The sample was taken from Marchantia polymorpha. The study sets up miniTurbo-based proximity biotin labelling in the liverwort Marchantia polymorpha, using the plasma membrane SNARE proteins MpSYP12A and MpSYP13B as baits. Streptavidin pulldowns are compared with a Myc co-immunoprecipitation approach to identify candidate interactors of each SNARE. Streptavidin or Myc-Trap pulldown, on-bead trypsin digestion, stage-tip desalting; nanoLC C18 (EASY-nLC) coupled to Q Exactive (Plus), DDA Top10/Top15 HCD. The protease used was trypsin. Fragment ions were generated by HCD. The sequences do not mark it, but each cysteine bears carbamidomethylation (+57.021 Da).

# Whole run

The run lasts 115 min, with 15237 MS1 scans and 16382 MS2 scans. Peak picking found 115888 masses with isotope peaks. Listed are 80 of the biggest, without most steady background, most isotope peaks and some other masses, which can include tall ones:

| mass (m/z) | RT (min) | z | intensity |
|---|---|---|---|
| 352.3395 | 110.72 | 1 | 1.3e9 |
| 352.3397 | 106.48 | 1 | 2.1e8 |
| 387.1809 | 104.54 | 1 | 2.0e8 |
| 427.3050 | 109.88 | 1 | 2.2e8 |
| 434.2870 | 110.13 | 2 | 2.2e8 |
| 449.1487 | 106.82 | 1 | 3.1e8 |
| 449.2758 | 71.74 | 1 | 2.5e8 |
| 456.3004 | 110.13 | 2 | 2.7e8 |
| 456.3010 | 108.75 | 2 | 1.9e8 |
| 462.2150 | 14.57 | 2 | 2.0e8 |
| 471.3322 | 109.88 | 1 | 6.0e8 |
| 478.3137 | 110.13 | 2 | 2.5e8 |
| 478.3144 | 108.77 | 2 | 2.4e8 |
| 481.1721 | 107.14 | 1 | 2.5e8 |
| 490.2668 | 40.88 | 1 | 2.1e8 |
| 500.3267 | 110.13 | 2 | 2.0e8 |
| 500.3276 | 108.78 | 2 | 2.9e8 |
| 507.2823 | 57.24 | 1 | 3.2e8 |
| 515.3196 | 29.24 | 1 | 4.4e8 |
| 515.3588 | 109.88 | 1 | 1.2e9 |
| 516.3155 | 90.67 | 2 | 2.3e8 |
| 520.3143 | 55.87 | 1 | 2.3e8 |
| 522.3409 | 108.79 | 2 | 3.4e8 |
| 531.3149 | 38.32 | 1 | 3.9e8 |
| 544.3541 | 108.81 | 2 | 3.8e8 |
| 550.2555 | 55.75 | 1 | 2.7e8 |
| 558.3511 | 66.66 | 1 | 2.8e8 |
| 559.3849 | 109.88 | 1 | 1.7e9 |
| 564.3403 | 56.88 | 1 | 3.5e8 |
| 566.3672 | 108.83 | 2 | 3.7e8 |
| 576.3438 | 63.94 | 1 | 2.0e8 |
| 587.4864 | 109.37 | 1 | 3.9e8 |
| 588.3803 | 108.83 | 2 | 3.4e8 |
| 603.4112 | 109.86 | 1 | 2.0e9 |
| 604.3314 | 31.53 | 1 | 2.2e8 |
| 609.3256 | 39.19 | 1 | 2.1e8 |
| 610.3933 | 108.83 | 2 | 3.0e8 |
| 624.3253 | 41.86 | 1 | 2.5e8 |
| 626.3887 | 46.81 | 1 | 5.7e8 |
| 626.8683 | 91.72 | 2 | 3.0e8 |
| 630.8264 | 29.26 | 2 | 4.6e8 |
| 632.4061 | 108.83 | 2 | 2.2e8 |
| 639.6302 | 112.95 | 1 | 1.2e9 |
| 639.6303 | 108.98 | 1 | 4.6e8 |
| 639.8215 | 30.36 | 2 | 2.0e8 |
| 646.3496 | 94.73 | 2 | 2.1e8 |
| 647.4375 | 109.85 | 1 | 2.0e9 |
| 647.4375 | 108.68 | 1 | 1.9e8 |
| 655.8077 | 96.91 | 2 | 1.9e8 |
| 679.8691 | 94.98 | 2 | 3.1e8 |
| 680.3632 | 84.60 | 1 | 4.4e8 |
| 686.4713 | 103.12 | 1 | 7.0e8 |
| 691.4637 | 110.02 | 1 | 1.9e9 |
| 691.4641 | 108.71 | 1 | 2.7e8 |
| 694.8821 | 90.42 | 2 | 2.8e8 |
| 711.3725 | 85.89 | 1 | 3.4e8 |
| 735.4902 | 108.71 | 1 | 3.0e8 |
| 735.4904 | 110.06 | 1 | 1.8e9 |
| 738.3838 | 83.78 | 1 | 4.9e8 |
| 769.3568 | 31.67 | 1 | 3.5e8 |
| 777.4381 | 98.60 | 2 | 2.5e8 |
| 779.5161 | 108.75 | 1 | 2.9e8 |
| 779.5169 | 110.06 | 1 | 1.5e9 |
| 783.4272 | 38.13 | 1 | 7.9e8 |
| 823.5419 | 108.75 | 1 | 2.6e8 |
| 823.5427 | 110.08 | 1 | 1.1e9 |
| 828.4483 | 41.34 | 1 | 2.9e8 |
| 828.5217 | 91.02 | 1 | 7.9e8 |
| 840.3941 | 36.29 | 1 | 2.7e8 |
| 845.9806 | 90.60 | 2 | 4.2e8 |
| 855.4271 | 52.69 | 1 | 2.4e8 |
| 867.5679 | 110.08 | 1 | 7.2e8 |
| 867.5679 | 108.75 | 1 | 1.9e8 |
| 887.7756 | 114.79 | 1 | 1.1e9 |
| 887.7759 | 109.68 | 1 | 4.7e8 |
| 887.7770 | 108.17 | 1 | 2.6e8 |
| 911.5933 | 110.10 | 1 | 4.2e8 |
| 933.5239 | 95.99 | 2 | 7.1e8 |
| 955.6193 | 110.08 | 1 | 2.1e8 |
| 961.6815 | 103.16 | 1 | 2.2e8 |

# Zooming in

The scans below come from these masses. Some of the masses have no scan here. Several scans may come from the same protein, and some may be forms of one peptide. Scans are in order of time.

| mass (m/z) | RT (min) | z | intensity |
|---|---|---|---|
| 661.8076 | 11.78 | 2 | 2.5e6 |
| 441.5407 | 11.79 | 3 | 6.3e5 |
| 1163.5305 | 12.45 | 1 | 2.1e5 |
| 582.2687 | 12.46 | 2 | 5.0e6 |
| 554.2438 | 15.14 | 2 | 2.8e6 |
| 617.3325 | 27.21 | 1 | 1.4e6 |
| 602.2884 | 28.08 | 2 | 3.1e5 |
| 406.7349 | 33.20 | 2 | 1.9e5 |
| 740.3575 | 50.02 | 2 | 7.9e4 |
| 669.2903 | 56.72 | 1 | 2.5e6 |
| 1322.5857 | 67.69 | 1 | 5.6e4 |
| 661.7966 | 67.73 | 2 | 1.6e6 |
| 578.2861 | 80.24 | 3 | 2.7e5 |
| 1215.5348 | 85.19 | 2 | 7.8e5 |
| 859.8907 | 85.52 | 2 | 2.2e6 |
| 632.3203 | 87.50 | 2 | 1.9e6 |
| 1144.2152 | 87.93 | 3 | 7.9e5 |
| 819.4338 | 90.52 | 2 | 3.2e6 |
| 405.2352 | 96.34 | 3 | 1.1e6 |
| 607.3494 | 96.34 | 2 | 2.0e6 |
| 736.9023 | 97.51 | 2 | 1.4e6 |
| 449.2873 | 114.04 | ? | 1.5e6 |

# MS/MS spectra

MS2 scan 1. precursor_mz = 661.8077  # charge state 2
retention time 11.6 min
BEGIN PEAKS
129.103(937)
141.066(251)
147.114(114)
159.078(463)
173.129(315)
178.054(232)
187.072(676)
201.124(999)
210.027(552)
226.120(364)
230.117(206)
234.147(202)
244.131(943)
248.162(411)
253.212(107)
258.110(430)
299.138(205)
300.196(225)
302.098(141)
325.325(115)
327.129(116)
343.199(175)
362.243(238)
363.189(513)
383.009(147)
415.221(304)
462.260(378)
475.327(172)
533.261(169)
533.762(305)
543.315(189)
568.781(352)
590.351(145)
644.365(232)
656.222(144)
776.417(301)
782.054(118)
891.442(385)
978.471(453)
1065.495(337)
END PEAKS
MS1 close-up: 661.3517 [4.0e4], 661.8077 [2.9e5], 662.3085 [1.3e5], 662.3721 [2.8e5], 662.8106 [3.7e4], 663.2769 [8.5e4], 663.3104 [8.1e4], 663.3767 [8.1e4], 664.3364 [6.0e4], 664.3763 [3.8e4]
Ranked matches:
- ADASSDDADLKSK - 99%
Labelled peaks: y1-H2O (129.103) | b2 (187.072) | a2 (159.078) | y9 (978.471) | b3 (258.110) | y8 (891.442) | y11(2+) (568.781) | y10 (1065.495) | y7 (776.417) | y3 (362.243) | y6-NH3 (644.365) | a3 (230.117) | y2 (234.147) | y4 (475.327) | y10(2+) (533.261) | y5 (590.351) | int. DDA (302.098) | b4-H2O (327.129) | y1 (147.114)

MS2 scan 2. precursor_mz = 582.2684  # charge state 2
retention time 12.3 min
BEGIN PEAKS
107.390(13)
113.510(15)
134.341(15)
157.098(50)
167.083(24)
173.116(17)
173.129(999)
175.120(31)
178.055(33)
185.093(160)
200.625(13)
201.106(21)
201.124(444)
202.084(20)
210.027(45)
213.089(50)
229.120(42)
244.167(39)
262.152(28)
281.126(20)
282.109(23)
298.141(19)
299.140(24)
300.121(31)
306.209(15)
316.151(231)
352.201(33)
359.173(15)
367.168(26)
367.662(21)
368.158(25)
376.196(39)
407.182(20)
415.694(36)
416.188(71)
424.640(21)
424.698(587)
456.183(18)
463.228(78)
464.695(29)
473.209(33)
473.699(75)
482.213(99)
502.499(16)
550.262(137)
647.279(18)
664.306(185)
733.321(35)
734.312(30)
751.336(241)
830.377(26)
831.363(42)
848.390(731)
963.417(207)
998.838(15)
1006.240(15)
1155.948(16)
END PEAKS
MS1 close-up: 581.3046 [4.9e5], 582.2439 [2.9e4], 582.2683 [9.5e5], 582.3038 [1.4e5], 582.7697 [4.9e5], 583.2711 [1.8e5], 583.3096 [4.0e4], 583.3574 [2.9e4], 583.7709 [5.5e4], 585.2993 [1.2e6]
Ranked matches:
- SLDPSNSSNSR - 99%
Labelled peaks: a2 (173.129) | y8 (848.390) | y8(2+) (424.698) | b2 (201.124) | y7 (751.336) | b3 (316.151) | y9 (963.417) | y6 (664.306) | int. PS (185.093) | y5 (550.262) | y9(2+) (482.213) | y4 (463.228) | y9-NH3(2+) (473.699) | y8-NH3(2+) (416.188) | int. PS-CO (157.098) | int. DP (213.089) | int. LD (229.120) | y8-NH3 (831.363) | y3 (376.196) | y8-H2O(2+) (415.694) | y7-H2O (733.321) | y9-H2O(2+) (473.209) | y1 (175.120) | int. DPS (300.121) | y7-NH3 (734.312) | y2 (262.152) | y7-H2O(2+) (367.168) | y8-H2O (830.377) | int. PS-H2O (167.083) | int. DPS-H2O (282.109) | y7-NH3(2+) (367.662) | int. SN (202.084) | b3-H2O (298.141) | y6-NH3 (647.279) | y3-NH3 (359.173)

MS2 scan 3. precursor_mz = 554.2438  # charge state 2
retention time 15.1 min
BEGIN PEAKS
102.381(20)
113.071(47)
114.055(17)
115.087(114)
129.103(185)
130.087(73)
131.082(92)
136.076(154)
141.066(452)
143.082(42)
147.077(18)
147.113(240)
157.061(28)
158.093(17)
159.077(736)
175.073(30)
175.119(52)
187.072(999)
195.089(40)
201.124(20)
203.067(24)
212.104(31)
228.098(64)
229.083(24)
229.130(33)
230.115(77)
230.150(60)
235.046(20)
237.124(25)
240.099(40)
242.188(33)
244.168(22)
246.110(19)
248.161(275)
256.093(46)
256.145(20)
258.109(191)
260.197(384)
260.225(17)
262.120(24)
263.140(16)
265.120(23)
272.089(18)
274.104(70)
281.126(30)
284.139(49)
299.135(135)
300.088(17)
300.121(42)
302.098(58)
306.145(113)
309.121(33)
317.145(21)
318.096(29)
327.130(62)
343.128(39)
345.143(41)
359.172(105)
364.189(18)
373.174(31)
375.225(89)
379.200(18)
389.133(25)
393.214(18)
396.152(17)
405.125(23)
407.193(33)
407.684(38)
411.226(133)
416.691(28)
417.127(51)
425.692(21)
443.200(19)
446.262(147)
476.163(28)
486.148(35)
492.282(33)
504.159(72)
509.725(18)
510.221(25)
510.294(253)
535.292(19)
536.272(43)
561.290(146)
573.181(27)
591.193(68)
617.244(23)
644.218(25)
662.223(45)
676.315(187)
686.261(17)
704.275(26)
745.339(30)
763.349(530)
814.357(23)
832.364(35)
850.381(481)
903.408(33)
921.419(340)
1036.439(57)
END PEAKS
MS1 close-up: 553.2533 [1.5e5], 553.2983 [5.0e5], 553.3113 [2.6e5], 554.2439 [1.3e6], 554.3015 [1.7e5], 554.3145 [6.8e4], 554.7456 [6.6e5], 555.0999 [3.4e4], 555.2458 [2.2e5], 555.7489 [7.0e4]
Compared with scan 1, this peptide measures about 215.13 Da lighter. The peaks in common include that scan's b2, b3 and y1. Moved by the same mass: scan 1's y4 to 260.197 (y2 here), y5 to 375.225 (y3 here), y7 to 561.290 (y5 here), y8 to 676.315 (y6 here), y9 to 763.349 (y7 here).
Ranked matches:
- ADASSDDADLK - 99%
Labelled peaks: b2 (187.072) | a2 (159.077) | y7 (763.349) | y8 (850.381) | y2 (260.197) | y9 (921.419) | y1 (147.113) | b3 (258.109) | y6 (676.315) | y1-H2O (129.103) | y4 (446.262) | y5 (561.290) | y3 (375.225) | a3 (230.115) | y1-NH3 (130.087) | int. DAS (274.104) | int. ASS-H2O (228.098) | b4-H2O (327.130) | int. DDA (302.098) | y10 (1036.439) | int. DDAD (417.127) | int. DAS-H2O (256.093) | b7 (662.223) | b4 (345.143) | b3-H2O (240.099) | y8-H2O (832.364) | y9-H2O (903.408) | y2-H2O (242.188) | y7-H2O(2+) (373.174) | int. SS (175.073) | y7-H2O (745.339) | int. SDD (318.096) | int. SS-H2O (157.061) | y8-H2O(2+) (416.691) | b7-H2O (644.218) | int. SDDA (389.133) | int. SD (203.067) | int. SSDD (405.125) | a4 (317.145) | y8(2+) (425.692) | int. ASS (246.110) | y10-H2O(2+) (509.725) | int. SS-CO (147.077)

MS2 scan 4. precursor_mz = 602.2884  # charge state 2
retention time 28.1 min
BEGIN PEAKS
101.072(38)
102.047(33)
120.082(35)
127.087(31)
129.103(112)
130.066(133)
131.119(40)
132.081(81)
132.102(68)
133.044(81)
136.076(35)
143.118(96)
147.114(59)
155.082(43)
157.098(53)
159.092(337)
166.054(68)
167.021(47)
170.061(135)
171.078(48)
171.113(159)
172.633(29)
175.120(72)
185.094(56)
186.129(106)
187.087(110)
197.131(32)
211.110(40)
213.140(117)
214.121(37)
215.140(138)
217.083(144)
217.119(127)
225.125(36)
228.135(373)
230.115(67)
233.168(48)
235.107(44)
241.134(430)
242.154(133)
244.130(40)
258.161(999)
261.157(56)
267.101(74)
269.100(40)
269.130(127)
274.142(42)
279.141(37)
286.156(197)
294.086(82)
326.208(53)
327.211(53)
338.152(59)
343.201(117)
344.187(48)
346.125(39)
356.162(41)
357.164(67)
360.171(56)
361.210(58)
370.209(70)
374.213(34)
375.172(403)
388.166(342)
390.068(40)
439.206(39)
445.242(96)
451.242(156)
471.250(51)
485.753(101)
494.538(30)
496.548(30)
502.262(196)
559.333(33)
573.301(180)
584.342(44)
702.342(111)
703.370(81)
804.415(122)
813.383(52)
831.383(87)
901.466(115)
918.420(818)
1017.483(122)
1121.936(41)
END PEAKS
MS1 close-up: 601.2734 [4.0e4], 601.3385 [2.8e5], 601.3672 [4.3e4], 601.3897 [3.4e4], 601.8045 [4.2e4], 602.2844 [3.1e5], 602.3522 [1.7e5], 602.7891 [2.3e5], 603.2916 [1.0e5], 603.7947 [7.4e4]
Ranked matches:
- WVSEEAGPSNK - 99%
Labelled peaks: a2 (258.161) | y9 (918.420) | Imm-W (159.092) | b2 (286.156) | y5 (502.262) | y6 (573.301) | y10 (1017.483) | y1-H2O (129.103) | y7 (702.342) | y4 (445.242) | y8 (831.383) | y1 (147.114) | y2 (261.157) | y8-H2O (813.383) | y2-NH3 (244.130) | int. SEE (346.125)

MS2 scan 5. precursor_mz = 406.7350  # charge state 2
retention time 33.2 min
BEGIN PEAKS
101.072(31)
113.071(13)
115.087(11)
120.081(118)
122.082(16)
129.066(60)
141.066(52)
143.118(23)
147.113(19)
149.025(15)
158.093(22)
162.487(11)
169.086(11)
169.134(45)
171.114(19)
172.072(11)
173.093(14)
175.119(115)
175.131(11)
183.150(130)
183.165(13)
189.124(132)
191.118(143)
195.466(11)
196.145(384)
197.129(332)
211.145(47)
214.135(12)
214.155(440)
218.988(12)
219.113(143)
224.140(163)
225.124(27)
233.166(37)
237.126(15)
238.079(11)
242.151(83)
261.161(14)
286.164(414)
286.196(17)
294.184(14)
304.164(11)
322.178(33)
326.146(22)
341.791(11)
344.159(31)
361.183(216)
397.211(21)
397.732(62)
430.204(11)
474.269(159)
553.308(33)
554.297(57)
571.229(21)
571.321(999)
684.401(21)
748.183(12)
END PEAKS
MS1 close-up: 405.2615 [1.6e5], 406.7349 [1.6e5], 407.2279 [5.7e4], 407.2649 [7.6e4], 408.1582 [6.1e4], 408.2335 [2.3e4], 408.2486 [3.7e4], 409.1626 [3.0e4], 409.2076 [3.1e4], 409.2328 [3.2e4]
Ranked matches:
- QLPLGER - 99%
Labelled peaks: y5 (571.321) | a2 (214.155) | y5(2+) (286.164) | y3 (361.183) | b2-H2O (224.140) | y4 (474.269) | int. LP-CO (183.150) | y1 (175.119) | b2 (242.151) | p-H2O(2+) (397.732) | y5-NH3 (554.297) | int. LP (211.145) | y5-H2O (553.308) | b3-NH3 (322.178) | y3-NH3 (344.159) | a1 (101.072) | b2-NH3 (225.124) | int. LG-CO (143.118) | y1-NH3 (158.093) | int. PLGE (397.211) | y6 (684.401) | int. LG (171.114) | y2 (304.164)

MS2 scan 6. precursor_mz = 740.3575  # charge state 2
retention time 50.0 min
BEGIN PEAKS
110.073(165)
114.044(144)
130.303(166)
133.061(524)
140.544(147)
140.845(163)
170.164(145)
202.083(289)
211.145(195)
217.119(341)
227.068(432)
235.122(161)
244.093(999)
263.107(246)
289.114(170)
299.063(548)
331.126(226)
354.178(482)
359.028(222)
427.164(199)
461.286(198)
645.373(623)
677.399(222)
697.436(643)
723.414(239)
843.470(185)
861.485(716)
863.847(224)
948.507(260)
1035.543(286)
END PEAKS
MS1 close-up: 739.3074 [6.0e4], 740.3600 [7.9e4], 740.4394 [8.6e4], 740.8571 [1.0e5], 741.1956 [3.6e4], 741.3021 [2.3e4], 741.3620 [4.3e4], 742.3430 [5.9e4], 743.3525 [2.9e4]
Ranked matches:
- DQSNSSPSPLLHPT - 99%
Labelled peaks: b2 (244.093) | y8 (861.485) | int. PSPLLH (645.373) | y3 (354.178) | b2-NH3 (227.068) | y2 (217.119) | int. SN (202.083) | y10 (1035.543) | y9 (948.507) | b3 (331.126) | y6 (677.399) | int. PLLH (461.286) | int. PL (211.145) | y8-H2O (843.470) | int. SNS (289.114) | Imm-H (110.073) | int. HP (235.122)

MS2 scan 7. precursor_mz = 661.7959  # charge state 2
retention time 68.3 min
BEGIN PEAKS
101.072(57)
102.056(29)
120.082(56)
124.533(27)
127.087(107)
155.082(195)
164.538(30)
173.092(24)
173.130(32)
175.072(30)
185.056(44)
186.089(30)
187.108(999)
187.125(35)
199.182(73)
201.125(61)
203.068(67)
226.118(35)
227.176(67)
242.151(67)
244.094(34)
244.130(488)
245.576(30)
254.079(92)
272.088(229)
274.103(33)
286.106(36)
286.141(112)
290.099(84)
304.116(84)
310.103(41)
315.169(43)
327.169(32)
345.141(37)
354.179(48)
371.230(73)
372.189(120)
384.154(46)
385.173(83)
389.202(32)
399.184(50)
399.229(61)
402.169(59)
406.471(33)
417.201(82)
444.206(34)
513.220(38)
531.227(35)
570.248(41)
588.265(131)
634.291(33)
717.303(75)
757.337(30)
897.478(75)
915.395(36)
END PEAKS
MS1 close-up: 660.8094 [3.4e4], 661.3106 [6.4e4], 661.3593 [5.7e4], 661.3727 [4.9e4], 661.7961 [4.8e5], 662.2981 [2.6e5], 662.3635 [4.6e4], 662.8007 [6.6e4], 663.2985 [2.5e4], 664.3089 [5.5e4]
Ranked matches:
- DSSLQGFSEGAGPA - 99%
Labelled peaks: y2 (187.108) | y3 (244.130) | b3-H2O (272.088) | int. GP (155.082) | b6 (588.265) | y5 (372.189) | int. GP-CO (127.087) | b3 (290.099) | b4-H2O (385.173) | b2 (203.068) | int. LQ (242.151) | int. SL (201.125) | Imm-Q (101.072) | Imm-F (120.082) | b2-H2O (185.056) | y4 (315.169) | b6-H2O (570.248) | int. SEGA (345.141) | y3-H2O (226.118) | int. SEG (274.103) | int. SL-CO (173.130) | a2 (175.072) | int. QG (186.089) | Imm-E (102.056)

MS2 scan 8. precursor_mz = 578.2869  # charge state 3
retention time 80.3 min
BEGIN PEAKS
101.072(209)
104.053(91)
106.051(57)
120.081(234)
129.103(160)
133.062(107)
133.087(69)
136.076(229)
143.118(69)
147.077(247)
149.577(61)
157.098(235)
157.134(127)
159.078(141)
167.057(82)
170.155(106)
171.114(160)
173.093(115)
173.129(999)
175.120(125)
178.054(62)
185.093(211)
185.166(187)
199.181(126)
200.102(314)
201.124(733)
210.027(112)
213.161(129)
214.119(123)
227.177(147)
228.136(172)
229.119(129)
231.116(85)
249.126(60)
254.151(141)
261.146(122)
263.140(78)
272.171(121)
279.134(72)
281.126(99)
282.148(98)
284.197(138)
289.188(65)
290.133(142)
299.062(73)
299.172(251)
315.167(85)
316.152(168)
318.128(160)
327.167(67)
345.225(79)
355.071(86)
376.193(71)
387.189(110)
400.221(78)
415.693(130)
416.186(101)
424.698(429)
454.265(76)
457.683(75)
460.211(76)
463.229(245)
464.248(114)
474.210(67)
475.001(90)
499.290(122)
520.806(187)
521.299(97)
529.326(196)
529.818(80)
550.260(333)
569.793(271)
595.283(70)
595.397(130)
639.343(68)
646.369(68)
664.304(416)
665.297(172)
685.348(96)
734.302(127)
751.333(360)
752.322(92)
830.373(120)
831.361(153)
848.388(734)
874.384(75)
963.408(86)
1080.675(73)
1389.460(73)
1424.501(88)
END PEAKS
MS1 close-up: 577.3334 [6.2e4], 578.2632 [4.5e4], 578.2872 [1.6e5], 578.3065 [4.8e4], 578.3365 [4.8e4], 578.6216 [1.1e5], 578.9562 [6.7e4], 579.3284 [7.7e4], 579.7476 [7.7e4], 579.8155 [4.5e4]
Against scan 2, the neutral mass is about 569.32 Da heavier. The peaks in common include scan 2's y3, y4, y5, y6, y7, y8, y8(2+) and y9.
Ranked matches:
- TVAQVASLDPSNSSNSR - 99%
Labelled peaks: a2 (173.129) | y8 (848.388) | b2 (201.124) | y8(2+) (424.698) | y6 (664.304) | y7 (751.333) | y5 (550.260) | int. VAQ (299.172) | y4 (463.229) | Imm-Q (101.072) | int. SLD (316.152) | y8-NH3 (831.361) | b3-H2O (254.151) | y8-H2O(2+) (415.693) | y7-NH3 (734.302) | y1 (175.120) | b5 (499.290) | y8-H2O (830.373) | int. ASLD (387.189) | y8-NH3(2+) (416.186) | y9 (963.408) | b4 (400.221) | y3 (376.193) | b7-H2O (639.343)

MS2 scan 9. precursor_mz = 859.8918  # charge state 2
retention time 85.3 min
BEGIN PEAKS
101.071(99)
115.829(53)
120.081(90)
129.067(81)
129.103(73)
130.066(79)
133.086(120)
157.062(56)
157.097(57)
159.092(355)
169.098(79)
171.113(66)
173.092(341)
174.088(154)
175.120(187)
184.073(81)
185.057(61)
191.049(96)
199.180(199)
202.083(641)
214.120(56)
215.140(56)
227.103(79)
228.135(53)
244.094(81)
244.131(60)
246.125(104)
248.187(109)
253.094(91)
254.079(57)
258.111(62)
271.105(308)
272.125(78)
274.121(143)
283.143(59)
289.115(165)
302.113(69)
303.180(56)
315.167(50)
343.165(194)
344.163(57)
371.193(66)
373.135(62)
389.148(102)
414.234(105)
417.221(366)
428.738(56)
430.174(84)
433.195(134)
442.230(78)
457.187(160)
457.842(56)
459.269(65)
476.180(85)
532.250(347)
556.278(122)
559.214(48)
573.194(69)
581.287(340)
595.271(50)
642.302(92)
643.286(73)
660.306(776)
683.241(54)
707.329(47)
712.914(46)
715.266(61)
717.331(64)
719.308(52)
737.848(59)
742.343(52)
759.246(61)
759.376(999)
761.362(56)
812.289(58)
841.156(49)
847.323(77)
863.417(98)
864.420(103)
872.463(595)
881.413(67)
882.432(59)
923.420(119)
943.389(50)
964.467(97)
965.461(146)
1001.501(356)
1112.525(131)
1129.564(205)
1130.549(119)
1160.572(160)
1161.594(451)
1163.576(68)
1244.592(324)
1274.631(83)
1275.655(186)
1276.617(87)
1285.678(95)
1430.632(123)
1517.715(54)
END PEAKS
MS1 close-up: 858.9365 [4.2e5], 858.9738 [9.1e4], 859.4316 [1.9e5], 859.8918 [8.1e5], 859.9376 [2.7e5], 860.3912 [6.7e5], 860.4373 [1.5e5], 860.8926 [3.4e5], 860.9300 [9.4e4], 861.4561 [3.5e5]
Ranked matches:
- NSSWDQEIVQDNQR - 99%
Labelled peaks: y6 (759.376) | y5 (660.306) | b2 (202.083) | y7 (872.463) | y3 (417.221) | y8 (1001.501) | Imm-W (159.092) | y4 (532.250) | y10 (1244.592) | b3-H2O (271.105) | y9 (1129.564) | int. VQD (343.165) | y1 (175.120) | b3 (289.115) | b4-H2O (457.187) | a2 (174.088) | int. SW (274.121) | y9-NH3 (1112.525) | y9-H2O(2+) (556.278) | int. SW-CO (246.125) | int. SWD (389.148) | Imm-Q (101.071) | y5-H2O (642.302) | int. SSWD (476.180) | int. WDQ (430.174) | int. DQ (244.094) | b2-H2O (184.073) | b7 (847.323) | y5-NH3 (643.286) | b5-NH3 (573.194) | int. WD (302.113) | int. QEI (371.193) | int. QE (258.111) | int. DQE (373.135) | b2-NH3 (185.057) | y2 (303.180) | y12 (1517.715) | int. VQ (228.135) | y6-NH3 (742.343) | b8-NH3 (943.389) | int. WDQE (559.214) | y11-NH3(2+) (707.329)

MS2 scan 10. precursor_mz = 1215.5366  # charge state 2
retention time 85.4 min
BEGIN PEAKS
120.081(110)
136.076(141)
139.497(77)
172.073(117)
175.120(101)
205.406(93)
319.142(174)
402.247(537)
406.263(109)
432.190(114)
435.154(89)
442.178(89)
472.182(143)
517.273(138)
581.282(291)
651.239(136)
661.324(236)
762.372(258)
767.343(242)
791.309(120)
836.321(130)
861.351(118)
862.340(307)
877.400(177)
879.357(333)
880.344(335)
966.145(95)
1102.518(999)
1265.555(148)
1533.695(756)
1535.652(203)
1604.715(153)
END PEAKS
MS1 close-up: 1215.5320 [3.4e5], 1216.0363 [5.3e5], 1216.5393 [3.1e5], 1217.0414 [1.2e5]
Ranked matches:
- GNFEGYGTAPGNYPQDTGSDGGLR - 99%
Labelled peaks: y11 (1102.518) | y15 (1533.695) | y4 (402.247) | b9-NH3 (880.344) | b9-H2O (879.357) | y8 (762.372) | y15(2+) (767.343) | y7 (661.324) | b15-H2O (1535.652) | y9 (877.400) | b3 (319.142) | y16 (1604.715) | y12 (1265.555) | Imm-Y (136.076) | y5 (517.273) | b6-NH3 (651.239) | b2 (172.073) | int. PGNY (432.190) | Imm-F (120.081) | y1 (175.120)

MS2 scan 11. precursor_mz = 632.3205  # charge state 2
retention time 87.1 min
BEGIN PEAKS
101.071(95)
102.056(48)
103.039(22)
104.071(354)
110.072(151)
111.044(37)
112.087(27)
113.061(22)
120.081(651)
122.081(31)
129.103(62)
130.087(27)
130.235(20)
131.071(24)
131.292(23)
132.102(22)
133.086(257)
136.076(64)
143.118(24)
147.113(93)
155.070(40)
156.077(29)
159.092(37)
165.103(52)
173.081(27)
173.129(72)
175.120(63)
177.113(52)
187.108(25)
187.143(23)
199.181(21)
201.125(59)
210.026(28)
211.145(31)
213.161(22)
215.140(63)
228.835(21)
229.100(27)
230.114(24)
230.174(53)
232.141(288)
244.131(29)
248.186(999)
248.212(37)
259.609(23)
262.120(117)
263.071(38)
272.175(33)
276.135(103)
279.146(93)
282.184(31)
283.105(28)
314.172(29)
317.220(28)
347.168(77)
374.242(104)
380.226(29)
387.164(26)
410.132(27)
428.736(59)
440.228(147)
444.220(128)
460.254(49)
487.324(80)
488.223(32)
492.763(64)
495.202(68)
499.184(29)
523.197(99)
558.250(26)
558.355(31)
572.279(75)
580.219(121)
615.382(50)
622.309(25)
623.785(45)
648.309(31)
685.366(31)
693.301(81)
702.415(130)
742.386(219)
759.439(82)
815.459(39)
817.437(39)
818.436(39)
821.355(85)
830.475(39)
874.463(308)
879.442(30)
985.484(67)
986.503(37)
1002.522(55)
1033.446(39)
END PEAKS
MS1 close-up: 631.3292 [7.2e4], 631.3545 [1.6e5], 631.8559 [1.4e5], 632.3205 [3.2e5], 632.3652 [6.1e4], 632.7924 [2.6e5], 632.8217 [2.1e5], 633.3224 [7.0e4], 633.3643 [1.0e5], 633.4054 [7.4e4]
Ranked matches:
- GGFQGDSGALGGIK - 99%
Labelled peaks: Imm-F (120.081) | y10 (874.463) | y8 (702.415) | b3 (262.120) | y4 (374.242) | Imm-Q (101.071) | y1 (147.113) | y5 (487.324) | y11-NH3 (985.484) | y11-H2O(2+) (492.763) | y1-H2O (129.103) | y10-H2O(2+) (428.736) | y11 (1002.522) | y7 (615.382) | y9+i (818.436) | y9 (817.437) | y6 (558.355) | y3 (317.220) | y1-NH3 (130.087)

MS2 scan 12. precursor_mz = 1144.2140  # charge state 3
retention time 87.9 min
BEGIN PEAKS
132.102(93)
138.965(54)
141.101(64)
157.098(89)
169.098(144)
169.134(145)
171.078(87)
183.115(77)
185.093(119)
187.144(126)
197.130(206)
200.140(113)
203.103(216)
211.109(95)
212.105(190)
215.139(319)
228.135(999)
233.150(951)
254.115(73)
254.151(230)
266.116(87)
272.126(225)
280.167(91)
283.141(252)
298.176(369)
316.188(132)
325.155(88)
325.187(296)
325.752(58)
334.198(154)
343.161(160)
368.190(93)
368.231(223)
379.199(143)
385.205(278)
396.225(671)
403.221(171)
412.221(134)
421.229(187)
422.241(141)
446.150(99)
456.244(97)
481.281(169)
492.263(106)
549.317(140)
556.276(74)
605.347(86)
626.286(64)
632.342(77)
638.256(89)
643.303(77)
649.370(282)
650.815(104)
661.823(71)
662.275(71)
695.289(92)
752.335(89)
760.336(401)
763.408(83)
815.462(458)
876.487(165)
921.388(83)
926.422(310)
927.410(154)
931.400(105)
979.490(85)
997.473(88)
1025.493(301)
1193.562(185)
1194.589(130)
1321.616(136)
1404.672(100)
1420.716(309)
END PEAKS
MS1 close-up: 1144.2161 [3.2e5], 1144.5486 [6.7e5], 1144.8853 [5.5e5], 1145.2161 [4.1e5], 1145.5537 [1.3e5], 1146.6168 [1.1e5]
Ranked matches:
- INPAPGVNLSENDVPVTNSGSYDNQENLASTTL - 90%
Labelled peaks: b2 (228.135) | y2 (233.150) | b4 (396.225) | int. PVT (298.176) | y2-H2O (215.139) | b14 (1420.716) | b3 (325.187) | b7 (649.370) | int. NPA (283.141) | int. PGV (254.151) | a4 (368.231) | int. TT (203.103) | int. VP (197.130) | int. NP (212.105) | y4 (421.229) | y4-H2O (403.221) | int. PGVNL (481.281) | b9 (876.487) | y3 (334.198) | int. VP-CO (169.134) | int. PA (169.098) | b4-NH3 (379.199) | int. PAPGV (422.241) | b13 (1321.616) | int. PVTN (412.221) | y3-H2O (316.188) | int. TT-H2O (185.093) | a2 (200.140) | y5 (492.263) | int. SEND (446.150) | b2-NH3 (211.109) | int. PGVN (368.190) | y1 (132.102) | int. PVT-H2O (280.167) | int. GV (157.098) | y6 (605.347) | b8 (763.408) | b7-NH3 (632.342) | int. PVTNSG (556.276) | int. PA-CO (141.101)

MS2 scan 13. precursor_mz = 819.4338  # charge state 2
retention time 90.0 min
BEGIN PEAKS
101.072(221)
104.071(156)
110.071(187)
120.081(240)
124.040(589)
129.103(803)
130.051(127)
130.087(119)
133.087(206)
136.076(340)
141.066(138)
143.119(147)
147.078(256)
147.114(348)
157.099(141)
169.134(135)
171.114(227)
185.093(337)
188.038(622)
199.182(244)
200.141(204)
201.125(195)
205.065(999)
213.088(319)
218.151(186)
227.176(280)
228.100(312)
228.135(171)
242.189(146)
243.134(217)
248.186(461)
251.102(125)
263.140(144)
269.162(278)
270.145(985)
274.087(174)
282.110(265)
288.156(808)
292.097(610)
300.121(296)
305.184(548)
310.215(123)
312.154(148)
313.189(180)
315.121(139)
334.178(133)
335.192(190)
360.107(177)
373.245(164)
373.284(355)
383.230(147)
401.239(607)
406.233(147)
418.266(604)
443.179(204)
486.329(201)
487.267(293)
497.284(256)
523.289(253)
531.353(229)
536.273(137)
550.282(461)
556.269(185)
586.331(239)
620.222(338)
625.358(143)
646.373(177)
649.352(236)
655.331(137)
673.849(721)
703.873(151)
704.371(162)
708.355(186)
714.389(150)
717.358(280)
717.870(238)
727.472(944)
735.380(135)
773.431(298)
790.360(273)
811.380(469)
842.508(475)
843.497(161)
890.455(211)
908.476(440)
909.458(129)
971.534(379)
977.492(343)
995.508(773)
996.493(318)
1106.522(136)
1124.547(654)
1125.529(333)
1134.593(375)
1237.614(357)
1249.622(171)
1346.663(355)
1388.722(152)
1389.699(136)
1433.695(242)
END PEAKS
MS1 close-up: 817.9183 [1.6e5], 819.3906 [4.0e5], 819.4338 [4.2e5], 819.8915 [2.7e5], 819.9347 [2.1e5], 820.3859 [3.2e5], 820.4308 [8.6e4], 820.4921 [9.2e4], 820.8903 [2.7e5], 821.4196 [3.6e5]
Ranked matches:
- SSLLLESGTTVGSATSK - 99%
Labelled peaks: b3-H2O (270.145) | b3 (288.156) | y1-H2O (129.103) | y11 (995.508) | y12 (1124.547) | b4 (401.239) | y6 (550.282) | y10 (908.476) | y13 (1237.614) | y1 (147.114) | y11-H2O (977.492) | a2 (147.078) | y7 (649.352) | y10-H2O (890.455) | y3 (335.192) | a4 (373.245) | b4-H2O (383.230) | y4 (406.233) | b6-H2O (625.358) | y12-H2O (1106.522) | y1-NH3 (130.087)

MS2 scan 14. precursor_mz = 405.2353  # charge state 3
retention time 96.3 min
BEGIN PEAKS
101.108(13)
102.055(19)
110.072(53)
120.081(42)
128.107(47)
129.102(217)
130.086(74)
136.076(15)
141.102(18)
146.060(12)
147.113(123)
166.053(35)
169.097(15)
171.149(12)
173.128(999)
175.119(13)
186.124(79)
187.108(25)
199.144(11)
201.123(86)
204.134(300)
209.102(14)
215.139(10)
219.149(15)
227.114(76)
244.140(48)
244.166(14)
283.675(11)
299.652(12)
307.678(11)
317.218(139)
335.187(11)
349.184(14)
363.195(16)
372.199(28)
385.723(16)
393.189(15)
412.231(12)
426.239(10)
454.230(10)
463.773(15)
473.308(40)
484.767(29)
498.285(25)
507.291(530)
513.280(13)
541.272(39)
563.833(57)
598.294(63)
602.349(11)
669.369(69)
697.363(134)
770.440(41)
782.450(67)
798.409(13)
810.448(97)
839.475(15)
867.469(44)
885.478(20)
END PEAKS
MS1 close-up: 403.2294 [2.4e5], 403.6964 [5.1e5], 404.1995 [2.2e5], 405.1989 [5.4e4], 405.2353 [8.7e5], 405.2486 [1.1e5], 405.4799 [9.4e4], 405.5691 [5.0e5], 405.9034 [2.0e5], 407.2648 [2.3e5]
Ranked matches:
- SLSRPAEGVLGK - 99%
Labelled peaks: a2 (173.128) | y10(2+) (507.291) | y2 (204.134) | y1-H2O (129.102) | y3 (317.218) | y1 (147.113) | b2 (201.123) | y2-H2O (186.124) | y1-NH3 (130.086) | y11(2+) (563.833) | int. SR (244.140) | y8 (770.440) | y5 (473.308) | y2-NH3 (187.108) | y10-H2O(2+) (498.285) | Imm-E (102.055) | int. PA-CO (141.102) | y8(2+) (385.723) | int. PA (169.097) | y9(2+) (463.773) | b8 (798.409) | Imm-K (101.108) | int. SRPA (412.231) | y6 (602.349) | int. PAEGV (454.230)

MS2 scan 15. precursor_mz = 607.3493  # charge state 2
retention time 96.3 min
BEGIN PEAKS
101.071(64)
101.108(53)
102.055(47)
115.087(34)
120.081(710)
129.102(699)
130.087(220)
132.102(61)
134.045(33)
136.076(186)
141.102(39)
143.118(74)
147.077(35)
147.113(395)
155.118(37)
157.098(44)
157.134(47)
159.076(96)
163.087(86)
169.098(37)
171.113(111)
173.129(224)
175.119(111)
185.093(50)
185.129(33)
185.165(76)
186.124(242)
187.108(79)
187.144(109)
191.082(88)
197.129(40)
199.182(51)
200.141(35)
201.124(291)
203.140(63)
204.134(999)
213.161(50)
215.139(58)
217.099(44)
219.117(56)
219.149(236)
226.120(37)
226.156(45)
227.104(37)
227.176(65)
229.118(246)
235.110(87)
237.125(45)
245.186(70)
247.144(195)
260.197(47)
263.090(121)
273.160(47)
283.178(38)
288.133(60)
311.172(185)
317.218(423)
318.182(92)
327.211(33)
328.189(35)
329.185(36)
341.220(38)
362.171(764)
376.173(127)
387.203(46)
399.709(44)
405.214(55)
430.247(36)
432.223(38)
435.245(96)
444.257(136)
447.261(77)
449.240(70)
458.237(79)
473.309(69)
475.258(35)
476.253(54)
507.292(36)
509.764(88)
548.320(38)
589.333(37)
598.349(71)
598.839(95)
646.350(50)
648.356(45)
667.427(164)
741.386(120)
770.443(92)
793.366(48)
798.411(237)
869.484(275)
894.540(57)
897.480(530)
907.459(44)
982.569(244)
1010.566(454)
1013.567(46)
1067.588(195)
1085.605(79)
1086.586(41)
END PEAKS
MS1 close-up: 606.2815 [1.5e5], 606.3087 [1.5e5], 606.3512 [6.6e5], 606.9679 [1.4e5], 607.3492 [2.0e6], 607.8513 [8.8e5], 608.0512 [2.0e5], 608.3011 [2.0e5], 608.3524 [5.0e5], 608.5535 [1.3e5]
The same neutral mass as scan 14, at another charge and at about the same time. Recurring here: that scan's b2, b8, y1, y2, y3, y5, y8 and y10(2+).
Ranked matches:
- SLSRPAEGVLGK - 99%
Labelled peaks: y2 (204.134) | y1-H2O (129.102) | b9 (897.480) | b10 (1010.566) | y3 (317.218) | y1 (147.113) | b2 (201.124) | a9 (869.484) | a10 (982.569) | y2-H2O (186.124) | b8 (798.411) | a2 (173.129) | y1-NH3 (130.087) | b11 (1067.588) | b4 (444.257) | b7 (741.386) | p-NH3(2+) (598.839) | y8 (770.443) | y2-NH3 (187.108) | p-H2O(2+) (598.349) | b9(2+) (449.240) | y5 (473.309) | Imm-K (101.108) | Imm-E (102.055) | y10 (1013.567) | b8(2+) (399.709) | y10(2+) (507.292) | y7-H2O(2+) (328.189)

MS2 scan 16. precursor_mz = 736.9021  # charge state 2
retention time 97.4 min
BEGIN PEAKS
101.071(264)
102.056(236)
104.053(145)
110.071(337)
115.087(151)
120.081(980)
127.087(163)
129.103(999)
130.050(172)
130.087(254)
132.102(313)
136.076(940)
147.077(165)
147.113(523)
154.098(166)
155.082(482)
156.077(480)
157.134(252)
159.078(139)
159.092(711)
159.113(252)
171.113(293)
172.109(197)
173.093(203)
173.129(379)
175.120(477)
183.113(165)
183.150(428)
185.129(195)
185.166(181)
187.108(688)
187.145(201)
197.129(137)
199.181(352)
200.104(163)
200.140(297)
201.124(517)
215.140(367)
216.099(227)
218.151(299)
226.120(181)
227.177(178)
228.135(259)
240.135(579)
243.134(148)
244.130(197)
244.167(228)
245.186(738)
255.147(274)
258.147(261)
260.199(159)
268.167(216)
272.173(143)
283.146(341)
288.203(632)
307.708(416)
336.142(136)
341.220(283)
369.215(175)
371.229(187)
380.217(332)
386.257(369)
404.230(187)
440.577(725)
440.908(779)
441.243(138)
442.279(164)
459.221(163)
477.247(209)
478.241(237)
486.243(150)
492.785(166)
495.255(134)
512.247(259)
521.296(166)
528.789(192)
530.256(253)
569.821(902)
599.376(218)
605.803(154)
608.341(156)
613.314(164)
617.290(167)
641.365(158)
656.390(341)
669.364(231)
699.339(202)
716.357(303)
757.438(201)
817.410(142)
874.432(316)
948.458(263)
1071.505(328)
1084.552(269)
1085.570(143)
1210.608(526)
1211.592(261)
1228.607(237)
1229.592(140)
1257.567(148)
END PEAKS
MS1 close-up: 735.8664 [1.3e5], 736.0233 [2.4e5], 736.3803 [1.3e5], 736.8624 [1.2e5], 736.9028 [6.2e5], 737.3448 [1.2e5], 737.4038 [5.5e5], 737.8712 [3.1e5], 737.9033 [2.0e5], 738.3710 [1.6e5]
Ranked matches:
- DKNTASVTGPIGSLL - 99%
Labelled peaks: y2 (245.186) | b13-H2O (1210.608) | y7 (656.390) | b9 (874.432) | y1 (132.102) | b7 (716.357) | b11 (1084.552) | b13-NH3 (1211.592) | b5-H2O (512.247) | b5 (530.256) | b13 (1228.607) | y6 (599.376) | b10-H2O(2+) (477.247) | b7-NH3 (699.339) | y8 (757.438) | b2 (244.130) | y4-H2O (371.229) | b2-H2O (226.120) | y2-H2O (227.177) | b6 (617.290) | b4 (459.221) | b13-H2O(2+) (605.803) | b10(2+) (486.243) | b8 (817.410)

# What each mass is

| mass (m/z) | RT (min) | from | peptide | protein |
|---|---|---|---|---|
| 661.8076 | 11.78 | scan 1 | ADASSDDADLKSK | BAT2 N-terminal domain-containing protein (A0A176VQG3) |
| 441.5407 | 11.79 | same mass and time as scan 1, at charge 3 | ADASSDDADLKSK | BAT2 N-terminal domain-containing protein (A0A176VQG3) |
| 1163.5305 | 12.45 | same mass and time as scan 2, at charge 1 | SLDPSNSSNSR | BAT2 N-terminal domain-containing protein (A0A176VQG3) |
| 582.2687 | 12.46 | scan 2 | SLDPSNSSNSR | BAT2 N-terminal domain-containing protein (A0A176VQG3) |
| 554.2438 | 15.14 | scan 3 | ADASSDDADLK | BAT2 N-terminal domain-containing protein (A0A176VQG3) |
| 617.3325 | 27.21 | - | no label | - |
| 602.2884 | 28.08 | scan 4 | WVSEEAGPSNK | BAT2 N-terminal domain-containing protein (A0A176VQG3) |
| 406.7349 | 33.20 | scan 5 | QLPLGER | BAT2 N-terminal domain-containing protein (A0A176VQG3) |
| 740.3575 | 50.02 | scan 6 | DQSNSSPSPLLHPT | BAT2 N-terminal domain-containing protein (A0A176VQG3) |
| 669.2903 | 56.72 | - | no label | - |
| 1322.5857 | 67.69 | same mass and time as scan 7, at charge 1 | DSSLQGFSEGAGPA | BAT2 N-terminal domain-containing protein (A0A176VQG3) |
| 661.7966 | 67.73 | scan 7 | DSSLQGFSEGAGPA | BAT2 N-terminal domain-containing protein (A0A176VQG3) |
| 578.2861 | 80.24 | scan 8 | TVAQVASLDPSNSSNSR | BAT2 N-terminal domain-containing protein (A0A176VQG3) |
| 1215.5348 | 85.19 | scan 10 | GNFEGYGTAPGNYPQDTGSDGGLR | BAT2 N-terminal domain-containing protein (A0A176VQG3) |
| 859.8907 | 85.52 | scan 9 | NSSWDQEIVQDNQR | BAT2 N-terminal domain-containing protein (A0A176VQG3) |
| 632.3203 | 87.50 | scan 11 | GGFQGDSGALGGIK | BAT2 N-terminal domain-containing protein (A0A176VQG3) |
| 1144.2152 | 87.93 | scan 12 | INPAPGVNLSENDVPVTNSGSYDNQENLASTTL | BAT2 N-terminal domain-containing protein (A0A176VQG3) |
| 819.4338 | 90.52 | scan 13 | SSLLLESGTTVGSATSK | BAT2 N-terminal domain-containing protein (A0A176VQG3) |
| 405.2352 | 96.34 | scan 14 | SLSRPAEGVLGK | BAT2 N-terminal domain-containing protein (A0A176VQG3) |
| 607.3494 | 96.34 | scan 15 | SLSRPAEGVLGK | BAT2 N-terminal domain-containing protein (A0A176VQG3) |
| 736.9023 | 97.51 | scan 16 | DKNTASVTGPIGSLL | BAT2 N-terminal domain-containing protein (A0A176VQG3) |
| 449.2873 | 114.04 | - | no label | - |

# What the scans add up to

- Scans 1, 2, 3, 4, 5, 6, 7, 8, 9, 10, 11, 12, 13, 14, 15 and 16: 15 peptides of BAT2 N-terminal domain-containing protein (AXG93_4291s1000, A0A176VQG3). These scans cover residues 1069-1079, 1177-1190, 1196-1209, 1796-1819, 1837-1850, 1931-1942, 2019-2032, 2044-2060, 2117-2149, 2184-2222 and 2261-2273 of its 2921 residues.